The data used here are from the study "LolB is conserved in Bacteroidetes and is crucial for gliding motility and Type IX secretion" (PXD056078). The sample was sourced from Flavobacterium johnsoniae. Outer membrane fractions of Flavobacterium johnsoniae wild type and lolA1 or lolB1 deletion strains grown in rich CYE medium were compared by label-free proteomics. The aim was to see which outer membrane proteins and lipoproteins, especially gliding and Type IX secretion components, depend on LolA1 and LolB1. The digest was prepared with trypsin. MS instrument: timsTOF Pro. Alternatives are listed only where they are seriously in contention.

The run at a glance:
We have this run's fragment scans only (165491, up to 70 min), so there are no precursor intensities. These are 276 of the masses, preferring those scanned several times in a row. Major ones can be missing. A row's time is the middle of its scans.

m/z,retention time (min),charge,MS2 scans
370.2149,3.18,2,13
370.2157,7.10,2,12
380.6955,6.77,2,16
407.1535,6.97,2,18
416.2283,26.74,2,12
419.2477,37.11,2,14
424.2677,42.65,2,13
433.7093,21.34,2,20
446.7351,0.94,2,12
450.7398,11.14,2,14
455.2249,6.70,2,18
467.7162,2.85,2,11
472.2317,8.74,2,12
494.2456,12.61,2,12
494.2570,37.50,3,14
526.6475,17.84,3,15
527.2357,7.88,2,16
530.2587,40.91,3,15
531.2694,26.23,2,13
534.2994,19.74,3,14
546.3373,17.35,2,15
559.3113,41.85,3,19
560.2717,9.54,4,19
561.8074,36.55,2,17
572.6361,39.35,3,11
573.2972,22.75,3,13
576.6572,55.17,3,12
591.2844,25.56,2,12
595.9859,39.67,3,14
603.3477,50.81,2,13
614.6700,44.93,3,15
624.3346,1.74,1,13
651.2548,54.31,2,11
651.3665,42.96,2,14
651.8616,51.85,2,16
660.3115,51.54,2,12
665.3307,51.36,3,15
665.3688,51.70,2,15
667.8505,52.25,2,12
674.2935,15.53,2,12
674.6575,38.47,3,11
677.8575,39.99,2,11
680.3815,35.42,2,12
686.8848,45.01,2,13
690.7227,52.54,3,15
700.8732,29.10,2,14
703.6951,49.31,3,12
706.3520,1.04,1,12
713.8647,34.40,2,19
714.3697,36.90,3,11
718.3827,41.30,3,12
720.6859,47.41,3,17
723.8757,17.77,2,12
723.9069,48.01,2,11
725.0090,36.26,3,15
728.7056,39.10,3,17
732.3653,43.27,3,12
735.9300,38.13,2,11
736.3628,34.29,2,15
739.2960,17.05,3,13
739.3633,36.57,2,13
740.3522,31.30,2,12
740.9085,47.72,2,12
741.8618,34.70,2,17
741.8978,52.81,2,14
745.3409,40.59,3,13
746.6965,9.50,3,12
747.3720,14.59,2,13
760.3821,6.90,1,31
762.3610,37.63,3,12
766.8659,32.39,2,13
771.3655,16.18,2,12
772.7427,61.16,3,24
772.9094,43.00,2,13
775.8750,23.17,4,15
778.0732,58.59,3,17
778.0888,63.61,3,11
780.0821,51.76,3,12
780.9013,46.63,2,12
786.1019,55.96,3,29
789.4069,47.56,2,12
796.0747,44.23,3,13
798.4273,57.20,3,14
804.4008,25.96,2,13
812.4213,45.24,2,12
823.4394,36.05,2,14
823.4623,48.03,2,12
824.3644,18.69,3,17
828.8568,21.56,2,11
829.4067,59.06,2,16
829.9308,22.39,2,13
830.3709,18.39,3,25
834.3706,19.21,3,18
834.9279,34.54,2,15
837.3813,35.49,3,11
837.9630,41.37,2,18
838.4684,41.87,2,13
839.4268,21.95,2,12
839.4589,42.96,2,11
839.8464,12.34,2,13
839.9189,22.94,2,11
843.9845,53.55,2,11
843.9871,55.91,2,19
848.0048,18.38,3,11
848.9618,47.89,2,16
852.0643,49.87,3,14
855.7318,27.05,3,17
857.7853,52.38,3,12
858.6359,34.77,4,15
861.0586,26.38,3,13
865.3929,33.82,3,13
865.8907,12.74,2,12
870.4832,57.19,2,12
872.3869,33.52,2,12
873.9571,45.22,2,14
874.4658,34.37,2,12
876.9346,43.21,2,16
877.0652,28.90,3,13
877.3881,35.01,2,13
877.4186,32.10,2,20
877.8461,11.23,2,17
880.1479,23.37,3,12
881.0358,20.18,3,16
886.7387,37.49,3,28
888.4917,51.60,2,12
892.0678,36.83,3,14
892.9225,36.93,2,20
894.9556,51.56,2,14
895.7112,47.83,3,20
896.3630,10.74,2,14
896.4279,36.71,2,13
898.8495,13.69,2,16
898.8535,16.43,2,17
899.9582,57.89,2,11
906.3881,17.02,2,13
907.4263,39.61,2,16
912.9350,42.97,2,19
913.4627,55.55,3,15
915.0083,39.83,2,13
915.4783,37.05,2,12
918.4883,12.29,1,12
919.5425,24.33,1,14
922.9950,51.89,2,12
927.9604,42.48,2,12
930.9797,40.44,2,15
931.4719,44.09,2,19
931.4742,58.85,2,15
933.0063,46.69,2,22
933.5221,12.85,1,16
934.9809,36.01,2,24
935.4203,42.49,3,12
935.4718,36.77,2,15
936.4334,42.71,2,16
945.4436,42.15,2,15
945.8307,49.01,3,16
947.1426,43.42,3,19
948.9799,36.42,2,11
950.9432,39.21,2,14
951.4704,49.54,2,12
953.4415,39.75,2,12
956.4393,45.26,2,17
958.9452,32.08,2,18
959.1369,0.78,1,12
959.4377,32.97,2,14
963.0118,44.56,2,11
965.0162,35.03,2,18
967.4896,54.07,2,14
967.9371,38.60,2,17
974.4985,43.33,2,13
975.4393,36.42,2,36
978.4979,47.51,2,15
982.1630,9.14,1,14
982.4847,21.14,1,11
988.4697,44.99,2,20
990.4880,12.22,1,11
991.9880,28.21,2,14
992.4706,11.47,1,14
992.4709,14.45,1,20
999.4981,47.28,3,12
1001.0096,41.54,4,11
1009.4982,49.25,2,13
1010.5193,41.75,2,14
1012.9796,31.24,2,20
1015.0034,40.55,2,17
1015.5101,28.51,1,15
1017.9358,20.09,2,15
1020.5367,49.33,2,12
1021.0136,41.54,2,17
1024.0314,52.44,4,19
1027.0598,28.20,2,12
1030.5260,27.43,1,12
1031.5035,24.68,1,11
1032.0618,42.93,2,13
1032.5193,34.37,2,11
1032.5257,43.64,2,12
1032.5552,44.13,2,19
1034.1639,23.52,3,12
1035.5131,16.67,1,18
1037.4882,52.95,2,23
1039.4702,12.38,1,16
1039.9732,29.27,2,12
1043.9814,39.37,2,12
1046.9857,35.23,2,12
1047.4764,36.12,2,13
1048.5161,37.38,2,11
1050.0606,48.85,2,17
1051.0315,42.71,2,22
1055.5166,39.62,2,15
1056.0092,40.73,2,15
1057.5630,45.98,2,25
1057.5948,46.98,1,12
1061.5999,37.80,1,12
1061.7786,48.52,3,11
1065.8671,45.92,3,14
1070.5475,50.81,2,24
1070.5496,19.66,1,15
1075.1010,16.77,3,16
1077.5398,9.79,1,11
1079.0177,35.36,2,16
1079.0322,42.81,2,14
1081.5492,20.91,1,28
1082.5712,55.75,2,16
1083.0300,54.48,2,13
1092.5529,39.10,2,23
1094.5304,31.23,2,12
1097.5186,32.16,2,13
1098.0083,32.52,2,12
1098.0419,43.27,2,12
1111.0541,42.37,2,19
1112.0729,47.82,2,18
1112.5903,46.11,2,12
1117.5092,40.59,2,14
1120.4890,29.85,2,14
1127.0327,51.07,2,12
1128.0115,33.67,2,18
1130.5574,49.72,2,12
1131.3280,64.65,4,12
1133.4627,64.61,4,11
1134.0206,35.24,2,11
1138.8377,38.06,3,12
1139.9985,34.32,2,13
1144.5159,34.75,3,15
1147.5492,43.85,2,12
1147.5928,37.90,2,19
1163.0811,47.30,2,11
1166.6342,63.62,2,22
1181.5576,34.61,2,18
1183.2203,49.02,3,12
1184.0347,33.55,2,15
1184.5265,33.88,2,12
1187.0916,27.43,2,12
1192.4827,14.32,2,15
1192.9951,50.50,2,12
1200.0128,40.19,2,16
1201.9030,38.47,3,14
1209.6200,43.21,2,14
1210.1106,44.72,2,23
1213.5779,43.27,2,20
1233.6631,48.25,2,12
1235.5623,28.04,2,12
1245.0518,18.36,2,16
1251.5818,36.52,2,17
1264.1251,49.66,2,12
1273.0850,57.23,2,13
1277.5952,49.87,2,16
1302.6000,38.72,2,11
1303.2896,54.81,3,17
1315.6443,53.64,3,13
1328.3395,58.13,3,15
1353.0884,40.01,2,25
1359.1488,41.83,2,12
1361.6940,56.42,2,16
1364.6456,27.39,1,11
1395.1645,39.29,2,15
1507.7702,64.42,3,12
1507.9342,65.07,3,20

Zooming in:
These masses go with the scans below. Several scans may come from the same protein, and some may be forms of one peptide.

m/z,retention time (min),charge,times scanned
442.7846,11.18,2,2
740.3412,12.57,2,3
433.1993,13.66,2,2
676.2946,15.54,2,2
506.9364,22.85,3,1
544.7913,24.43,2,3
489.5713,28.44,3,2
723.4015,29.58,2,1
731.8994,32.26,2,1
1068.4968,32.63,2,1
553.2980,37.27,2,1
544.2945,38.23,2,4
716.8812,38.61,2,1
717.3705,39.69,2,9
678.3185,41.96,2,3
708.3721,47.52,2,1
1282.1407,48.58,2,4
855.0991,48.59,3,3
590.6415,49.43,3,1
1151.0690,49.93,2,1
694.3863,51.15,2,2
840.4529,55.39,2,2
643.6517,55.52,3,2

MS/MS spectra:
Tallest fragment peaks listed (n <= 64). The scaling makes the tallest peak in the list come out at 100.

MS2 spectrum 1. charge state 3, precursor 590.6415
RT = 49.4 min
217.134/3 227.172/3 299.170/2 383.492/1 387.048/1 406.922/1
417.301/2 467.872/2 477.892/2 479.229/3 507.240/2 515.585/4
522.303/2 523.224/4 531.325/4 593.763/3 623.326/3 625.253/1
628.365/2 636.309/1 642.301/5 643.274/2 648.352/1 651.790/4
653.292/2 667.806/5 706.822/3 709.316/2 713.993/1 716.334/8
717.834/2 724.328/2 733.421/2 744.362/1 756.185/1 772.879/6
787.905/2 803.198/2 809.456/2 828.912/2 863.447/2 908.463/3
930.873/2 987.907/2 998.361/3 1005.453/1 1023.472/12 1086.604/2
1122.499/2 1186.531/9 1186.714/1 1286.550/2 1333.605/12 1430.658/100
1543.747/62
Assignment: IIIPFYDFDDDRIK
How sure: almost certain, 99%
Lower-ranked matches: none found
From: Uncharacterized protein (SAMN05444388_105288, A0A1M5PA01)
Peaks accounted for: y4 = 531.33, y7 +FDD = 908.46, y8 +D = 1023.47, y9 +Y = 1186.53, y9++ = 593.76, y10 +F = 1333.61, y11 +P = 1430.66, y12 +I = 1543.75, y13++ +I = 828.91, b2 +II = 227.17, y6-NH3 = 744.36, y8-H2O = 1005.45, y11-H2O++ = 706.82

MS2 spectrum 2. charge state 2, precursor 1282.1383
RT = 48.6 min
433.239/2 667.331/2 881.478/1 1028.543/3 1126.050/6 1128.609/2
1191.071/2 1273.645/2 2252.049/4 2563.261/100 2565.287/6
Assignment: AIQPQETLFVVDSMTGQDAVNTAK
How sure: about even, 60%
Lower-ranked matches: none found
From: Signal recognition particle protein (ffh, A0A1M5KVF0), if the peptide is right
Peaks accounted for: y4 = 433.24, y21++ = 1126.05, b6 = 667.33, b8 +TL = 881.48, b9 +F = 1028.54, precursor-NH3++ = 1273.65, precursor = 2563.26

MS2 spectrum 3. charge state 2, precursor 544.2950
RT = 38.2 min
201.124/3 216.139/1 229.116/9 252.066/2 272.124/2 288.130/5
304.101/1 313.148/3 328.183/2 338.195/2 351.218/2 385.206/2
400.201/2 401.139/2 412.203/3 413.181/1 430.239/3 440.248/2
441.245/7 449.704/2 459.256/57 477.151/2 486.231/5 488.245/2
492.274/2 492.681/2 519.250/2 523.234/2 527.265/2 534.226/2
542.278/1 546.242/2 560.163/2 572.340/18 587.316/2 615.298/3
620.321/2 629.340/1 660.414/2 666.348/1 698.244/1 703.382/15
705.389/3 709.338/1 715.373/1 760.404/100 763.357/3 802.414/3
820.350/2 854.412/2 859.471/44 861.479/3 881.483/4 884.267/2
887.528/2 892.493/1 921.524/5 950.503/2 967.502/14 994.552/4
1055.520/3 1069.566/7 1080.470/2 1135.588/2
Assignment: DLVGMIPGASK
How sure: almost certain, 99%
Lower-ranked matches: none found
From: Signal recognition particle protein (ffh, A0A1M5KVF0)
Peaks accounted for: y5 = 459.26, y6 +I = 572.34, y7 +M = 703.38, y8 +G = 760.40, y9 +V = 859.47, y9++ = 430.24, b2 +DL = 229.12, b3 +V = 328.18, b4 +G = 385.21, b6 +MI = 629.34, y5-H2O = 441.25, a2 = 201.12, internal PGAS = 313.15

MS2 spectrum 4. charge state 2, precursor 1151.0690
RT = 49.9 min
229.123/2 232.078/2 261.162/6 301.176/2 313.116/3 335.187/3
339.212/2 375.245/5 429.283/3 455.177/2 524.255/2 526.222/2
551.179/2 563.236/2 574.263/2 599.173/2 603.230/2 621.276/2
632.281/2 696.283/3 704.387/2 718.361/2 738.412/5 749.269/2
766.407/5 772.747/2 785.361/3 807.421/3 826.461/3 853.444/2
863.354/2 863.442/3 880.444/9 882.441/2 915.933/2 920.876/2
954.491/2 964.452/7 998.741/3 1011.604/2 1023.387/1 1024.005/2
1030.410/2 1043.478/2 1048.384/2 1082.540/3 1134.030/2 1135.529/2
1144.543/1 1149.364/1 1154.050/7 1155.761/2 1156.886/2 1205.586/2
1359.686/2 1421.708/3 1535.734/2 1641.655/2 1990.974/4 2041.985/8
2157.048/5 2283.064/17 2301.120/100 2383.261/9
Assignment: FILMNFNPNQQESTYVDLK
How sure: highly likely, 90%
Lower-ranked matches: none found
From: Uncharacterized protein (SAMN05444388_105288, A0A1M5PA01)
Peaks accounted for: y6 = 738.41, y8 +ES = 954.49, y9 +Q = 1082.54, y12 +PNQ = 1421.71, y13 +N = 1535.73, y16++ +MNF = 964.45, b2 +FI = 261.16, b6 = 766.41, b7 +N = 880.44, b17 = 2041.99, y7-H2O = 807.42

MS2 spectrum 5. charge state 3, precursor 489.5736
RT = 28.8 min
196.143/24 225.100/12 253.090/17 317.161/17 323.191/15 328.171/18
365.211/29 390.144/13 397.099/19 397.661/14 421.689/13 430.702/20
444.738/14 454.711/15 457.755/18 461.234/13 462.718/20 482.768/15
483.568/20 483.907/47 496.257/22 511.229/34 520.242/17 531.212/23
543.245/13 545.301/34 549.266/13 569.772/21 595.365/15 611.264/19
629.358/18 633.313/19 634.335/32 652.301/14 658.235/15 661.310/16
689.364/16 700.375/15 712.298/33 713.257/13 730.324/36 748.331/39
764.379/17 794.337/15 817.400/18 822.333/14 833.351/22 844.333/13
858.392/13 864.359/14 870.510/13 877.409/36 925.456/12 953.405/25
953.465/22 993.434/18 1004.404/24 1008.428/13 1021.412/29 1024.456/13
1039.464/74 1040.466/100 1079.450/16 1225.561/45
Assignment: QISVYQDHMFAK
How sure: almost certain, 99%
Lower-ranked matches: none found
From: Uncharacterized protein (SAMN05444388_105288, A0A1M5PA01)
Peaks accounted for: y4 = 496.26, y5 +H = 633.31, y5++ = 317.16, y6 +D = 748.33, y8 +YQ = 1039.46, y8++ = 520.24, y9++ +V = 569.77, y10 +S = 1225.56, y6-H2O = 730.32, y7-H2O = 858.39, y8-H2O++ = 511.23, y11-NH3++ = 661.31, b9-NH3++ = 543.25, precursor-H2O+++ = 483.57

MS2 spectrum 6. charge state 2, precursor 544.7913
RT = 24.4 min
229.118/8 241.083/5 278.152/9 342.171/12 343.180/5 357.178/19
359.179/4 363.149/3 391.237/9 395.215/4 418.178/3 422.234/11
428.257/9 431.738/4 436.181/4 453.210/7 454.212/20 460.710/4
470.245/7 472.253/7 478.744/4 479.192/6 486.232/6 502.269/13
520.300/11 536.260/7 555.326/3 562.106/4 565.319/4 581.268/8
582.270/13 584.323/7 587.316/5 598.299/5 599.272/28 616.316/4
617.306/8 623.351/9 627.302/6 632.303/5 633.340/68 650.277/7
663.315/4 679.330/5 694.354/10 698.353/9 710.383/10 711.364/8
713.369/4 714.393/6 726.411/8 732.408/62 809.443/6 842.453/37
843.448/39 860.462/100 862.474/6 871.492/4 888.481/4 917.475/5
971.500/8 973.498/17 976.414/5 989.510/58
Assignment: VEQVNQLMK
How sure: almost certain, 99%
Lower-ranked matches: none found
From: Signal recognition particle protein (ffh, A0A1M5KVF0)
Peaks accounted for: y2 +MK = 278.15, y3 +L = 391.24, y5 +NQ = 633.34, y6 +V = 732.41, y7 +Q = 860.46, y8 +E = 989.51, b2 +VE = 229.12, b3 +Q = 357.18, b6 +VNQ = 698.35, y4-NH3 = 502.27, y5-NH3 = 616.32, y7-NH3 = 843.45, y8-H2O = 971.50

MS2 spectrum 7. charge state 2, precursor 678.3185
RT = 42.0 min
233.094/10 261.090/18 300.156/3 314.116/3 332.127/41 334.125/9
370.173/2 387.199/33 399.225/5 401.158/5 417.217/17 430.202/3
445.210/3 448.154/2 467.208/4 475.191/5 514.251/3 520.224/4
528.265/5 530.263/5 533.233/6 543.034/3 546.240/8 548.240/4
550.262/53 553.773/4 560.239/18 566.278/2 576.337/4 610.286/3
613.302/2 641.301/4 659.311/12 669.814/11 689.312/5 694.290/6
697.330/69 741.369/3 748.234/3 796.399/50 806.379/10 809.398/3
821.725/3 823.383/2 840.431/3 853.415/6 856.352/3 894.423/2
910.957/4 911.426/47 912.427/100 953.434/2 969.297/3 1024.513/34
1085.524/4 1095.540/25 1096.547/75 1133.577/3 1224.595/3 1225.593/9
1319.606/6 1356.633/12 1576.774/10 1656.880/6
Assignment: MEAIDVFYPDR
How sure: almost certain, 99%
Lower-ranked matches: none found
From: Signal recognition particle protein (ffh, A0A1M5KVF0)
Peaks accounted for: y3 +PDR = 387.20, y4 +Y = 550.26, y5 +F = 697.33, y6 +V = 796.40, y7 +D = 911.43, y8 +I = 1024.51, y9 +A = 1095.54, y10 +E = 1224.60, b2 +ME = 261.09, b3 +A = 332.13, b4 +I = 445.21, b5 +D = 560.24, b6 +V = 659.31, b7 +F = 806.38, y3-NH3 = 370.17, y4-NH3 = 533.23, b3-H2O = 314.12, b6-H2O = 641.30, a2 = 233.09, a4 = 417.22, internal AID = 300.16, internal AIDV = 399.23

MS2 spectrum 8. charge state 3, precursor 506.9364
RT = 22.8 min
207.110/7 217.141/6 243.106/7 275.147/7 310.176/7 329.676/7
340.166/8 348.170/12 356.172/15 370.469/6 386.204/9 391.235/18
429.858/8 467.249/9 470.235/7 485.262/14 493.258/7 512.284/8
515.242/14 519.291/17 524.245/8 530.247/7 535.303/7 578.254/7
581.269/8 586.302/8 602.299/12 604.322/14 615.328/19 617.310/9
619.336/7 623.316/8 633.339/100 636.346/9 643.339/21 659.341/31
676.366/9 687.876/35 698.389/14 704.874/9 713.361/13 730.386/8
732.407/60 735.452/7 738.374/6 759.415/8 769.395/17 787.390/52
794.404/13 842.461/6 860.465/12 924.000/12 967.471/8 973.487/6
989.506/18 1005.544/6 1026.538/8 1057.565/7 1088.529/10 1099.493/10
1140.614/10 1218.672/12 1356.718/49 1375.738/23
Against scan 6, the neutral mass is about 430.22 Da heavier. The peaks in common include that scan's y3, y5, y6, y7 and y8. Shifted by that mass: scan 6's b2 to 659.34 (b7 here), b3 to 787.39 (b8 here).
Assignment: GSGTKVEQVNQLMK
How sure: almost certain, 99%
Lower-ranked matches: none found
From: Signal recognition particle protein (ffh, A0A1M5KVF0)
Peaks accounted for: y3 +LMK = 391.24, y4 +Q = 519.29, y5 +N = 633.34, y6 +V = 732.41, y7 +Q = 860.47, y8 +E = 989.51, y12++ = 687.88, b7 = 659.34, b8 +Q = 787.39, y12-H2O = 1356.72, b5-H2O++ = 207.11, b6-H2O = 512.28, b8-H2O = 769.40, internal QVNQ = 470.24

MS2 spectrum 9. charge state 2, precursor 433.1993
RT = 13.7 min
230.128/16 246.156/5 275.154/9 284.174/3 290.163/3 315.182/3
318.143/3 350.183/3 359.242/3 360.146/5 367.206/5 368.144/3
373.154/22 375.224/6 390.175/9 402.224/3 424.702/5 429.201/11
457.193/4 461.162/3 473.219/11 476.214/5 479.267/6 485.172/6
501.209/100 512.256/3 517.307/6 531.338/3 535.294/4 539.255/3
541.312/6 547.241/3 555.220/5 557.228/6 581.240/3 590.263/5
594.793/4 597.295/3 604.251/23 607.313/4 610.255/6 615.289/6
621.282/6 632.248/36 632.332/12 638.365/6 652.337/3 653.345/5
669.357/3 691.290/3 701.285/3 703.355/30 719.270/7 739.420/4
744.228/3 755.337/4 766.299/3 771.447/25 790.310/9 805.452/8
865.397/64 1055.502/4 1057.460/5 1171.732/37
Assignment: no reliable match

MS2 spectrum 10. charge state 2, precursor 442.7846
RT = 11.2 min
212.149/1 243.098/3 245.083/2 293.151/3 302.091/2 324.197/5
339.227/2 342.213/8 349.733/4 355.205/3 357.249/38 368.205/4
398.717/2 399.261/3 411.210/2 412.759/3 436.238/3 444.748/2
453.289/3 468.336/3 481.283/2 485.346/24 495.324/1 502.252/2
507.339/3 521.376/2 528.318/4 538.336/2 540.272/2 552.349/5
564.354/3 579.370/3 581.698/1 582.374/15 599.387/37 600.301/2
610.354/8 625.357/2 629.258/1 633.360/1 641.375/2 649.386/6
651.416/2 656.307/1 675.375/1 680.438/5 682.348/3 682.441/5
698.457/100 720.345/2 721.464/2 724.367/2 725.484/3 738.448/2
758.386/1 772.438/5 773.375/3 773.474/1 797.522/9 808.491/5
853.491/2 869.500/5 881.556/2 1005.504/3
Assignment: SVVNKPIK
How sure: almost certain, 99%
Lower-ranked matches: none found
From: Signal recognition particle protein (ffh, A0A1M5KVF0)
Peaks accounted for: y3 +PIK = 357.25, y4 +K = 485.35, y5 +N = 599.39, y6 +V = 698.46, y6++ = 349.73, y7 +V = 797.52, y7++ = 399.26, b5 = 528.32, b6 +P = 625.36, b7 +I = 738.45, internal VNK = 342.21

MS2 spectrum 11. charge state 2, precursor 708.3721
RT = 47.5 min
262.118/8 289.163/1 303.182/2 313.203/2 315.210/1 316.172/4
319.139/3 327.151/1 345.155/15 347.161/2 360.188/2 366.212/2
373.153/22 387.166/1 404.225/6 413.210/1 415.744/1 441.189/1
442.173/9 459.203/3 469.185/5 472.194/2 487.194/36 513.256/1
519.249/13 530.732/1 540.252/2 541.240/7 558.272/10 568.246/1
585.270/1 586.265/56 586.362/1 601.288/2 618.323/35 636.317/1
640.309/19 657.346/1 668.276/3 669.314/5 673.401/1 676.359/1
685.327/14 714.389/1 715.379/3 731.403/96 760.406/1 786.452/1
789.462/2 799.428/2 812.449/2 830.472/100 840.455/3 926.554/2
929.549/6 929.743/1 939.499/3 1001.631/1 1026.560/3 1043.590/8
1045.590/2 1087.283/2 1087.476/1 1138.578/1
Assignment: AN(-17.03)GFNVVIVDTAGR
How sure: more likely than not, 70%
Lower-ranked matches: none found
From: Signal recognition particle protein (ffh, A0A1M5KVF0), if the peptide is right
Peaks accounted for: y3 +AGR = 303.18, y4 +T = 404.23, y5 +D = 519.25, y6 +V = 618.32, y7 +I = 731.40, y7++ = 366.21, y8 +V = 830.47, y8++ = 415.74, y9 +V = 929.55, y10 +N = 1043.59, b4 = 373.15, b5 +N = 487.19, b6 +V = 586.27, b7 +V = 685.33, y6-NH3 = 601.29, y7-NH3 = 714.39, y8-H2O = 812.45, y10-NH3 = 1026.56, b5-H2O = 469.19, b6-H2O = 568.25, a4 = 345.16, a5 = 459.20, a6 = 558.27, internal FN = 262.12, internal GFN = 319.14

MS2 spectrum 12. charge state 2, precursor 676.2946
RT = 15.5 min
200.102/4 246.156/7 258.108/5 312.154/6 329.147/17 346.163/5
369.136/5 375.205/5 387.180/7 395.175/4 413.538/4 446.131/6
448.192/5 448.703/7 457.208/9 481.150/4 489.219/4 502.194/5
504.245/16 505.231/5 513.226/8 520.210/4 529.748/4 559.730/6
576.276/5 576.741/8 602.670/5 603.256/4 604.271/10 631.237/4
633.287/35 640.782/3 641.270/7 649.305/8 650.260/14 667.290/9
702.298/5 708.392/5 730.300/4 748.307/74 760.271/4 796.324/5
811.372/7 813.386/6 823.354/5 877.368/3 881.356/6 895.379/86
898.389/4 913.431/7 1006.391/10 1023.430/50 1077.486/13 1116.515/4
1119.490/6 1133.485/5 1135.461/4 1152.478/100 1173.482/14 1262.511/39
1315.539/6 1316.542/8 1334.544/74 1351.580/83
Assignment: AQEQFDEEEAR
How sure: almost certain, 99%
Lower-ranked matches: none found
From: Signal recognition particle protein (ffh, A0A1M5KVF0)
Peaks accounted for: y2 +AR = 246.16, y3 +E = 375.21, y4 +E = 504.25, y5 +E = 633.29, y6 +D = 748.31, y7 +F = 895.38, y7++ = 448.19, y8 +Q = 1023.43, y9 +E = 1152.48, y9++ = 576.74, y10++ +Q = 640.78, b2 +AQ = 200.10, b3 +E = 329.15, b4 +Q = 457.21, b5 +F = 604.27, y6-H2O = 730.30, y7-H2O = 877.37, y9-NH3 = 1135.46, y10-H2O = 1262.51, a5 = 576.28, precursor-H2O++ = 667.29, precursor = 1351.58, internal QE = 258.11

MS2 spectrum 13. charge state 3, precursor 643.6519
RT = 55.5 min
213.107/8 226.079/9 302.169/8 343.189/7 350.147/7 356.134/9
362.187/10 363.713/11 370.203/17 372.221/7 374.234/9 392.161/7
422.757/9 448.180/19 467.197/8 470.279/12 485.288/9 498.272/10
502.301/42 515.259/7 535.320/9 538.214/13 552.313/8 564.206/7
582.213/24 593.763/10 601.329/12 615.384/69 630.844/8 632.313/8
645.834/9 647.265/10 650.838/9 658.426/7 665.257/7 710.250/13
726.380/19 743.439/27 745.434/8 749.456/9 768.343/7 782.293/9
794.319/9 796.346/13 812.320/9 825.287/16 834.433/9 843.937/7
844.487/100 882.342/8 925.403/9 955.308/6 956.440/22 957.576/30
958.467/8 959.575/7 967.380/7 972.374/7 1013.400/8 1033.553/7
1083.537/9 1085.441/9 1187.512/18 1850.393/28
Assignment: NEFGFDDFLTQIQQVK
How sure: highly likely, 90%
Lower-ranked matches: none found
From: Signal recognition particle protein (ffh, A0A1M5KVF0)
Peaks accounted for: y3 +QVK = 374.23, y4 +Q = 502.30, y5 +I = 615.38, y6 +Q = 743.44, y6++ = 372.22, y7 +T = 844.49, y8 +L = 957.58, b4 = 448.18, b8 = 972.37, b9 +L = 1085.44, y6-NH3++ = 363.71, y8-H2O++ = 470.28, y10-H2O++ = 601.33, y14-H2O++ = 834.43, b2-H2O = 226.08

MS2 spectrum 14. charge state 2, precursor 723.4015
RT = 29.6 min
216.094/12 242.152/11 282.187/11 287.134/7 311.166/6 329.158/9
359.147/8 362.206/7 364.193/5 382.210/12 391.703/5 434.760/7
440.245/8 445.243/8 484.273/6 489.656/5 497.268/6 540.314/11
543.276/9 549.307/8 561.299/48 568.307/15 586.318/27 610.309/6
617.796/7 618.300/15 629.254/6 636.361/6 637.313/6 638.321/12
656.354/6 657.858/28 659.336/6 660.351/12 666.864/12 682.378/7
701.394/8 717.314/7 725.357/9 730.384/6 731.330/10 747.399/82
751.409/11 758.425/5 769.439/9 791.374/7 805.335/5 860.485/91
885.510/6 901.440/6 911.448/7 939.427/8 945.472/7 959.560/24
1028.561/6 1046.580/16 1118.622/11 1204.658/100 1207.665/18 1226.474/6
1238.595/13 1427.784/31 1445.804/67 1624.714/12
Assignment: IQSASVLSVAQNTK
How sure: almost certain, 99%
Lower-ranked matches: none found
From: Gliding motility-associated C-terminal domain-containing protein (SAMN05444388_10498, A0A1M5M9W4)
Peaks accounted for: y3 +NTK = 362.21, y5 +AQ = 561.30, y7 +SV = 747.40, y8 +L = 860.49, y9 +V = 959.56, y10 +S = 1046.58, y12 +SA = 1204.66, y13++ +Q = 666.86, b2 +IQ = 242.15, b6 = 586.32, b9 +LSV = 885.51, y7-NH3 = 730.38, y10-H2O = 1028.56, y13-H2O++ = 657.86, b3-H2O = 311.17, b4-H2O = 382.21, b6-H2O = 568.31, b7-NH3 = 682.38, precursor = 1445.80, internal QSA = 287.13

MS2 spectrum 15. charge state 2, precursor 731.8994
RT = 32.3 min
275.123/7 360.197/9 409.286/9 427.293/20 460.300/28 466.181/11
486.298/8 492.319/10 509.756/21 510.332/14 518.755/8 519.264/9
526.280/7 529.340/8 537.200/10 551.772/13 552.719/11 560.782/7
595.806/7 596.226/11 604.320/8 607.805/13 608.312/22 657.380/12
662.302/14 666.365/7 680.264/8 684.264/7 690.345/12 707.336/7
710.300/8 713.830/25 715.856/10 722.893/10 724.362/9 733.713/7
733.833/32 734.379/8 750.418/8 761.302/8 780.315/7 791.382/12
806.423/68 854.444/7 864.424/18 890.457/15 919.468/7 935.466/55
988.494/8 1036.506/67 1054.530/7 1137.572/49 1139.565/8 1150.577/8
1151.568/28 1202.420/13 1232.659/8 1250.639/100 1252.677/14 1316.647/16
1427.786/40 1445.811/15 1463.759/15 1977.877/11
Assignment: LVLTTEGSSDTIVK
How sure: highly likely, 90%
Lower-ranked matches: none found
From: Uncharacterized protein (SAMN05444388_105288, A0A1M5PA01)
Peaks accounted for: y8 = 806.42, y9 +E = 935.47, y10 +T = 1036.51, y10++ = 518.76, y11 +T = 1137.57, y12 +L = 1250.64, b4 = 427.29, b6 +TE = 657.38, y10-H2O++ = 509.76, y11-NH3++ = 560.78, y12-H2O = 1232.66, y13-H2O++ = 666.37, b4-H2O = 409.29, b5-H2O = 510.33, precursor-H2O++ = 722.89

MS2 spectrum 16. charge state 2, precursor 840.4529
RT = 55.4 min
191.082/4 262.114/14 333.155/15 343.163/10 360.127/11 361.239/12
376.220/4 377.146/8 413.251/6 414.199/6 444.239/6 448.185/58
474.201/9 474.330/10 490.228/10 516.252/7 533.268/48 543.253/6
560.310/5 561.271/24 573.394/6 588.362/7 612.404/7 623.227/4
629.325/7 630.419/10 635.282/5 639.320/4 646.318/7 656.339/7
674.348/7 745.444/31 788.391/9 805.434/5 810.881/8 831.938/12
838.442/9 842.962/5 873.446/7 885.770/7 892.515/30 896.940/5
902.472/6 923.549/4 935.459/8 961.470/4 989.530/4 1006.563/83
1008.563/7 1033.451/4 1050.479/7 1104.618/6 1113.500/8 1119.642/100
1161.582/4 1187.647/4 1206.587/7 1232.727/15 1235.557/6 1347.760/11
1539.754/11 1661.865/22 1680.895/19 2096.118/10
Assignment: AFNDILNFDGVILTK
How sure: almost certain, 99%
Lower-ranked matches: none found
From: Signal recognition particle protein (ffh, A0A1M5KVF0)
Peaks accounted for: y3 +LTK = 361.24, y4 +I = 474.33, y5 +V = 573.39, y6 +G = 630.42, y7 +D = 745.44, y8 +F = 892.52, y9 +N = 1006.56, y10 +L = 1119.64, y11 +I = 1232.73, y12 +D = 1347.76, b3 +AFN = 333.16, b4 +D = 448.19, b5 +I = 561.27, b6 +L = 674.35, b7 +N = 788.39, b8 +F = 935.46, b9 +D = 1050.48, b11 +GV = 1206.59, y6-H2O = 612.40, y9-NH3 = 989.53, b5-H2O = 543.25, b6-H2O = 656.34, b9-NH3 = 1033.45, precursor-NH3++ = 831.94, internal NDI = 343.16, internal FND = 377.15, internal FNDI = 490.23

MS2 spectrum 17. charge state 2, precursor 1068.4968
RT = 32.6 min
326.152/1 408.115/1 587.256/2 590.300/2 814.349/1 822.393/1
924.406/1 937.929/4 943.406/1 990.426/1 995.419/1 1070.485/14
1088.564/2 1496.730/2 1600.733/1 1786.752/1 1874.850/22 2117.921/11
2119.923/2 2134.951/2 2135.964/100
Assignment: FNPNNPEQFDLTESQNNK
How sure: about even, 60%
Lower-ranked matches: none found
From: Uncharacterized protein (SAMN05444388_105288, A0A1M5PA01), if the peptide is right
Peaks accounted for: y5 = 590.30, y16 = 1874.85, y16++ = 937.93, b5 = 587.26, b9-H2O = 1070.49, precursor = 2135.96

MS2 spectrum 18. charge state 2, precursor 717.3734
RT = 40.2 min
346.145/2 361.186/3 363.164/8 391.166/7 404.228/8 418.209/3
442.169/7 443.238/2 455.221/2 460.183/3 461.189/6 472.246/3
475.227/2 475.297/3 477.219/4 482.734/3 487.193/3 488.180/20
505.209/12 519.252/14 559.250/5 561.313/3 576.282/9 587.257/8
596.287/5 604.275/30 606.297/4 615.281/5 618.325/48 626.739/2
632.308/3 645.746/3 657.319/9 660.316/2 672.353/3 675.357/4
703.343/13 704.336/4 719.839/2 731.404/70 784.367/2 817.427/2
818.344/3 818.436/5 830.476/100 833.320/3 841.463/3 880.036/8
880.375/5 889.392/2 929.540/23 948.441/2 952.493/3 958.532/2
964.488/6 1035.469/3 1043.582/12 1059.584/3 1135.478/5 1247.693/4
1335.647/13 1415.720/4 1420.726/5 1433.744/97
Assignment: AN(+0.98)GFNVVIVDTAGR
How sure: almost certain, 98%
Lower-ranked matches: none found
From: Signal recognition particle protein (ffh, A0A1M5KVF0)
Peaks accounted for: y4 = 404.23, y5 +D = 519.25, y6 +V = 618.33, y7 +I = 731.40, y8 +V = 830.48, y9 +V = 929.54, y10 +N = 1043.58, y12 +GF = 1247.69, b4 = 391.17, b5 +N = 505.21, b6 +V = 604.28, b7 +V = 703.34, b5-H2O = 487.19, b5-NH3 = 488.18, b6-NH3 = 587.26, a6 = 576.28, precursor = 1433.74, internal FNV = 361.19, internal GFNV = 418.21

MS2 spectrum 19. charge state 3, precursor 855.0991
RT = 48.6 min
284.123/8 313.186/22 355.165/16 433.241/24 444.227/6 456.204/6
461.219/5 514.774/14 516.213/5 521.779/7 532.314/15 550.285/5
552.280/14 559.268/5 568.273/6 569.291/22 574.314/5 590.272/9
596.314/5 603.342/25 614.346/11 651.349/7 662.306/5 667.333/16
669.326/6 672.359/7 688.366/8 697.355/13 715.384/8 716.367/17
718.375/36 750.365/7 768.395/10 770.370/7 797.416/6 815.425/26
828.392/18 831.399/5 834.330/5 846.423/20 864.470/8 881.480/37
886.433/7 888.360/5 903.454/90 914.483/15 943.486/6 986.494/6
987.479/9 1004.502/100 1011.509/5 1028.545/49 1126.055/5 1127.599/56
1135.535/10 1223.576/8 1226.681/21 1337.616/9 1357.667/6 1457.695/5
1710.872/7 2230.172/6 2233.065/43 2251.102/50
Assignment: AIQPQETLFVVDSMTGQDAVNTAK
How sure: almost certain, 99%
Lower-ranked matches: none found
From: Signal recognition particle protein (ffh, A0A1M5KVF0)
Peaks accounted for: y4 = 433.24, y5 +V = 532.31, y6 +A = 603.34, y7 +D = 718.38, y8 +Q = 846.42, y9 +G = 903.45, y10 +T = 1004.50, y11 +M = 1135.54, y11++ = 568.27, y13 +DS = 1337.62, y21 = 2251.10, y21++ = 1126.06, b3 +AIQ = 313.19, b6 +PQE = 667.33, b7 +T = 768.40, b8 +L = 881.48, b9 +F = 1028.55, b10 +V = 1127.60, b11 +V = 1226.68, y9-NH3 = 886.43, y10-H2O = 986.49, y10-NH3 = 987.48, y11-H2O++ = 559.27, y21-H2O = 2233.07, b7-H2O = 750.37, b9-NH3 = 1011.51, internal PQETL = 569.29, internal PQETLF = 716.37

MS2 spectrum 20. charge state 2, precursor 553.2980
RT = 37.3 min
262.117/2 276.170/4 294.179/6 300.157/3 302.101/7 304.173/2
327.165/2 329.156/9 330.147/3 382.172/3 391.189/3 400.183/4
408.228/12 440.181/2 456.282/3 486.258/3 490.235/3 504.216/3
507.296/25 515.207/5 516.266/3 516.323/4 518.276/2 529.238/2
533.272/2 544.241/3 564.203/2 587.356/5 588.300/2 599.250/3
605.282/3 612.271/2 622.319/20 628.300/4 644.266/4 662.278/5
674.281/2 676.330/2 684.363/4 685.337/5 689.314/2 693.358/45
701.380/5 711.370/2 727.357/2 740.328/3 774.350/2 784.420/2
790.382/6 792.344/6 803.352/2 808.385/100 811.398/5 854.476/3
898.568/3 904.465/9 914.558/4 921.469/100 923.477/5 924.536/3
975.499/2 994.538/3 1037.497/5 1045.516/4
Assignment: ALLDADVNFK
How sure: almost certain, 99%
Lower-ranked matches: none found
From: Signal recognition particle protein (ffh, A0A1M5KVF0)
Peaks accounted for: y2 +FK = 294.18, y3 +N = 408.23, y4 +V = 507.30, y5 +D = 622.32, y6 +A = 693.36, y7 +D = 808.39, y8 +L = 921.47, y2-H2O = 276.17, y6-NH3 = 676.33, y7-H2O = 790.38, internal NF = 262.12, internal LDA = 300.16, internal DAD = 302.10, internal ADVN = 400.18

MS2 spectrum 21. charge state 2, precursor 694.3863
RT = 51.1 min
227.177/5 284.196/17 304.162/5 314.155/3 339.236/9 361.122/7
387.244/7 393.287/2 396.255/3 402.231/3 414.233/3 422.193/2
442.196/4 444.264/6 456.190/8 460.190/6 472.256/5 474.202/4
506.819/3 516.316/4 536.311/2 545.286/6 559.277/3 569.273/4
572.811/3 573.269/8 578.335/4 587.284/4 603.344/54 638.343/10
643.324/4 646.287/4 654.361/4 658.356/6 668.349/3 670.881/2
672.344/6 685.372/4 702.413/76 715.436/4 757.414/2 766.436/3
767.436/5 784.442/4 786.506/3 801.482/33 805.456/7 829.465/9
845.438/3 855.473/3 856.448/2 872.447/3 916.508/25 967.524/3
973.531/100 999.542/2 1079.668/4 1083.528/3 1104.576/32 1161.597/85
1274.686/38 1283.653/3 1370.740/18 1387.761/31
Assignment: ILGMGDVVSLVER
How sure: almost certain, 99%
Lower-ranked matches: none found
From: Signal recognition particle protein (ffh, A0A1M5KVF0)
Peaks accounted for: y2 +ER = 304.16, y4 +LV = 516.32, y5 +S = 603.34, y6 +V = 702.41, y7 +V = 801.48, y8 +D = 916.51, y9 +G = 973.53, y10 +M = 1104.58, y11 +G = 1161.60, y12 +L = 1274.69, b2 +IL = 227.18, b3 +G = 284.20, b5 +MG = 472.26, b6 +D = 587.28, b9 +VVS = 872.45, y7-NH3 = 784.44, b6-H2O = 569.27, b7-H2O = 668.35, b10-H2O = 967.52, a5 = 444.26, precursor-H2O++ = 685.37, precursor = 1387.76

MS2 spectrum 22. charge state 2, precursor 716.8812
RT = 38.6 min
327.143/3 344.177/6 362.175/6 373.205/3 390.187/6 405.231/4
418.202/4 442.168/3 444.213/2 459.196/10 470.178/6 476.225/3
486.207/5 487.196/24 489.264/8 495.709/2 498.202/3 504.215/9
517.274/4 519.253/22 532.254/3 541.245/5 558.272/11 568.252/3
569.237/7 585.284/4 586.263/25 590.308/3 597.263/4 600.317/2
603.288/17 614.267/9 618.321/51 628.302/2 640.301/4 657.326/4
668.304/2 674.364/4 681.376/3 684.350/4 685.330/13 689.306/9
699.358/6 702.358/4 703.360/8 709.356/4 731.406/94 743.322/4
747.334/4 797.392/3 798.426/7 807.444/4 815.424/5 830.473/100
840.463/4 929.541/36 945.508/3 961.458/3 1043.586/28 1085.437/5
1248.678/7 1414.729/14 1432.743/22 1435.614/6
Compared with scan 18, the neutral mass is about 0.98 Da lighter. Shared peaks include scan 18's y5, y6, y7, y8, y9 and y10. Shifted by that mass: that scan's b5 to 504.22, b6 to 603.29, b7 to 702.36.
Assignment: ANGFNVVIVDTAGR
How sure: highly likely, 90%
Lower-ranked matches: none found
From: Signal recognition particle protein (ffh, A0A1M5KVF0)
Peaks accounted for: y5 = 519.25, y6 +V = 618.32, y7 +I = 731.41, y8 +V = 830.47, y9 +V = 929.54, y10 +N = 1043.59, b5 = 504.22, b6 +V = 603.29, b7 +V = 702.36, b5-H2O = 486.21, b5-NH3 = 487.20, b6-H2O = 585.28, b6-NH3 = 586.26, b7-H2O = 684.35, b7-NH3 = 685.33, a5 = 476.23, a7 = 674.36

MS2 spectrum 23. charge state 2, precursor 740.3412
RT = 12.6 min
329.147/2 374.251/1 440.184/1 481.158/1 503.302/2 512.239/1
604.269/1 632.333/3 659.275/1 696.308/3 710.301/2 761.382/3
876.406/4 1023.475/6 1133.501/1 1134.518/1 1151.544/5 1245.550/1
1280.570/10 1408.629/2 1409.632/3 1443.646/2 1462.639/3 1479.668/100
Relative to scan 12, this peptide measures about 128.09 Da heavier. Shared peaks include that scan's b3 and b5. Shifted by that mass: scan 12's y2 to 374.25 (y3 here), y3 to 503.30 (y4 here), y4 to 632.33 (y5 here), y5 to 761.38 (y6 here), y6 to 876.41 (y7 here).
Assignment: AQEQFDEEEARK
How sure: almost certain, 99%
Lower-ranked matches: none found
From: Signal recognition particle protein (ffh, A0A1M5KVF0)
Peaks accounted for: y3 +ARK = 374.25, y4 +E = 503.30, y5 +E = 632.33, y6 +E = 761.38, y7 +D = 876.41, y8 +F = 1023.48, y8++ = 512.24, y9 +Q = 1151.54, y10 +E = 1280.57, y11 +Q = 1408.63, b3 +AQE = 329.15, b5 +QF = 604.27, y9-H2O = 1133.50, y9-NH3 = 1134.52, y11-NH3++ = 696.31, b4-NH3 = 440.18, precursor = 1479.67

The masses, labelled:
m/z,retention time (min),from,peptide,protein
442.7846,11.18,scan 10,SVVNKPIK,ffh
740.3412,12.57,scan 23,AQEQFDEEEARK,ffh
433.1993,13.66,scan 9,unlabelled,-
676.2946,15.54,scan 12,AQEQFDEEEAR,ffh
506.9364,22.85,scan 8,GSGTKVEQVNQLMK,ffh
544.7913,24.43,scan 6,VEQVNQLMK,ffh
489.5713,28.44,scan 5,QISVYQDHMFAK,Uncharacterized protein (A0A1M5PA01)
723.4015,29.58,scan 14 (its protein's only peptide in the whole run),IQSASVLSVAQNTK,Gliding motility-associated C-terminal domain-containing protein (A0A1M5M9W4) (rests on one peptide)
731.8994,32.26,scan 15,LVLTTEGSSDTIVK,Uncharacterized protein (A0A1M5PA01)
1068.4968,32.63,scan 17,FNPNNPEQFDLTESQNNK (uncertain),"Uncharacterized protein (A0A1M5PA01), if the peptide is right"
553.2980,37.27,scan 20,ALLDADVNFK,ffh
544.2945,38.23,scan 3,DLVGMIPGASK,ffh
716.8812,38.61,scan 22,ANGFNVVIVDTAGR,ffh
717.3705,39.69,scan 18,AN(+0.98)GFNVVIVDTAGR,ffh
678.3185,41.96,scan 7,MEAIDVFYPDR,ffh
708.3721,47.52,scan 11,AN(-17.03)GFNVVIVDTAGR (uncertain),"ffh, if the peptide is right"
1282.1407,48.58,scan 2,AIQPQETLFVVDSMTGQDAVNTAK (uncertain),"ffh, if the peptide is right"
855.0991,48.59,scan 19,AIQPQETLFVVDSMTGQDAVNTAK,ffh
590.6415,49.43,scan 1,IIIPFYDFDDDRIK,Uncharacterized protein (A0A1M5PA01)
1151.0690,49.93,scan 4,FILMNFNPNQQESTYVDLK,Uncharacterized protein (A0A1M5PA01)
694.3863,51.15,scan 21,ILGMGDVVSLVER,ffh
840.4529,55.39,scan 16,AFNDILNFDGVILTK,ffh
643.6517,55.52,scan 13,NEFGFDDFLTQIQQVK,ffh

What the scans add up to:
- Scans 1, 4, 5 and 15: 4 peptides of Uncharacterized protein (SAMN05444388_105288, A0A1M5PA01). These scans cover residues 69-87, 94-107 and 121-146 of its 156 residues. Scan 17 may belong here too.
- Scans 3, 6, 7, 8, 10, 12, 13, 16, 18, 19, 20, 21, 22 and 23: 13 peptides of Signal recognition particle protein (ffh, A0A1M5KVF0). These scans cover residues 37-46, 180-193, 210-248, 263-270, 278-288, 293-317, 325-340, 347-357 and 401-414 of its 450 residues. Scans 2 and 11 may belong here too.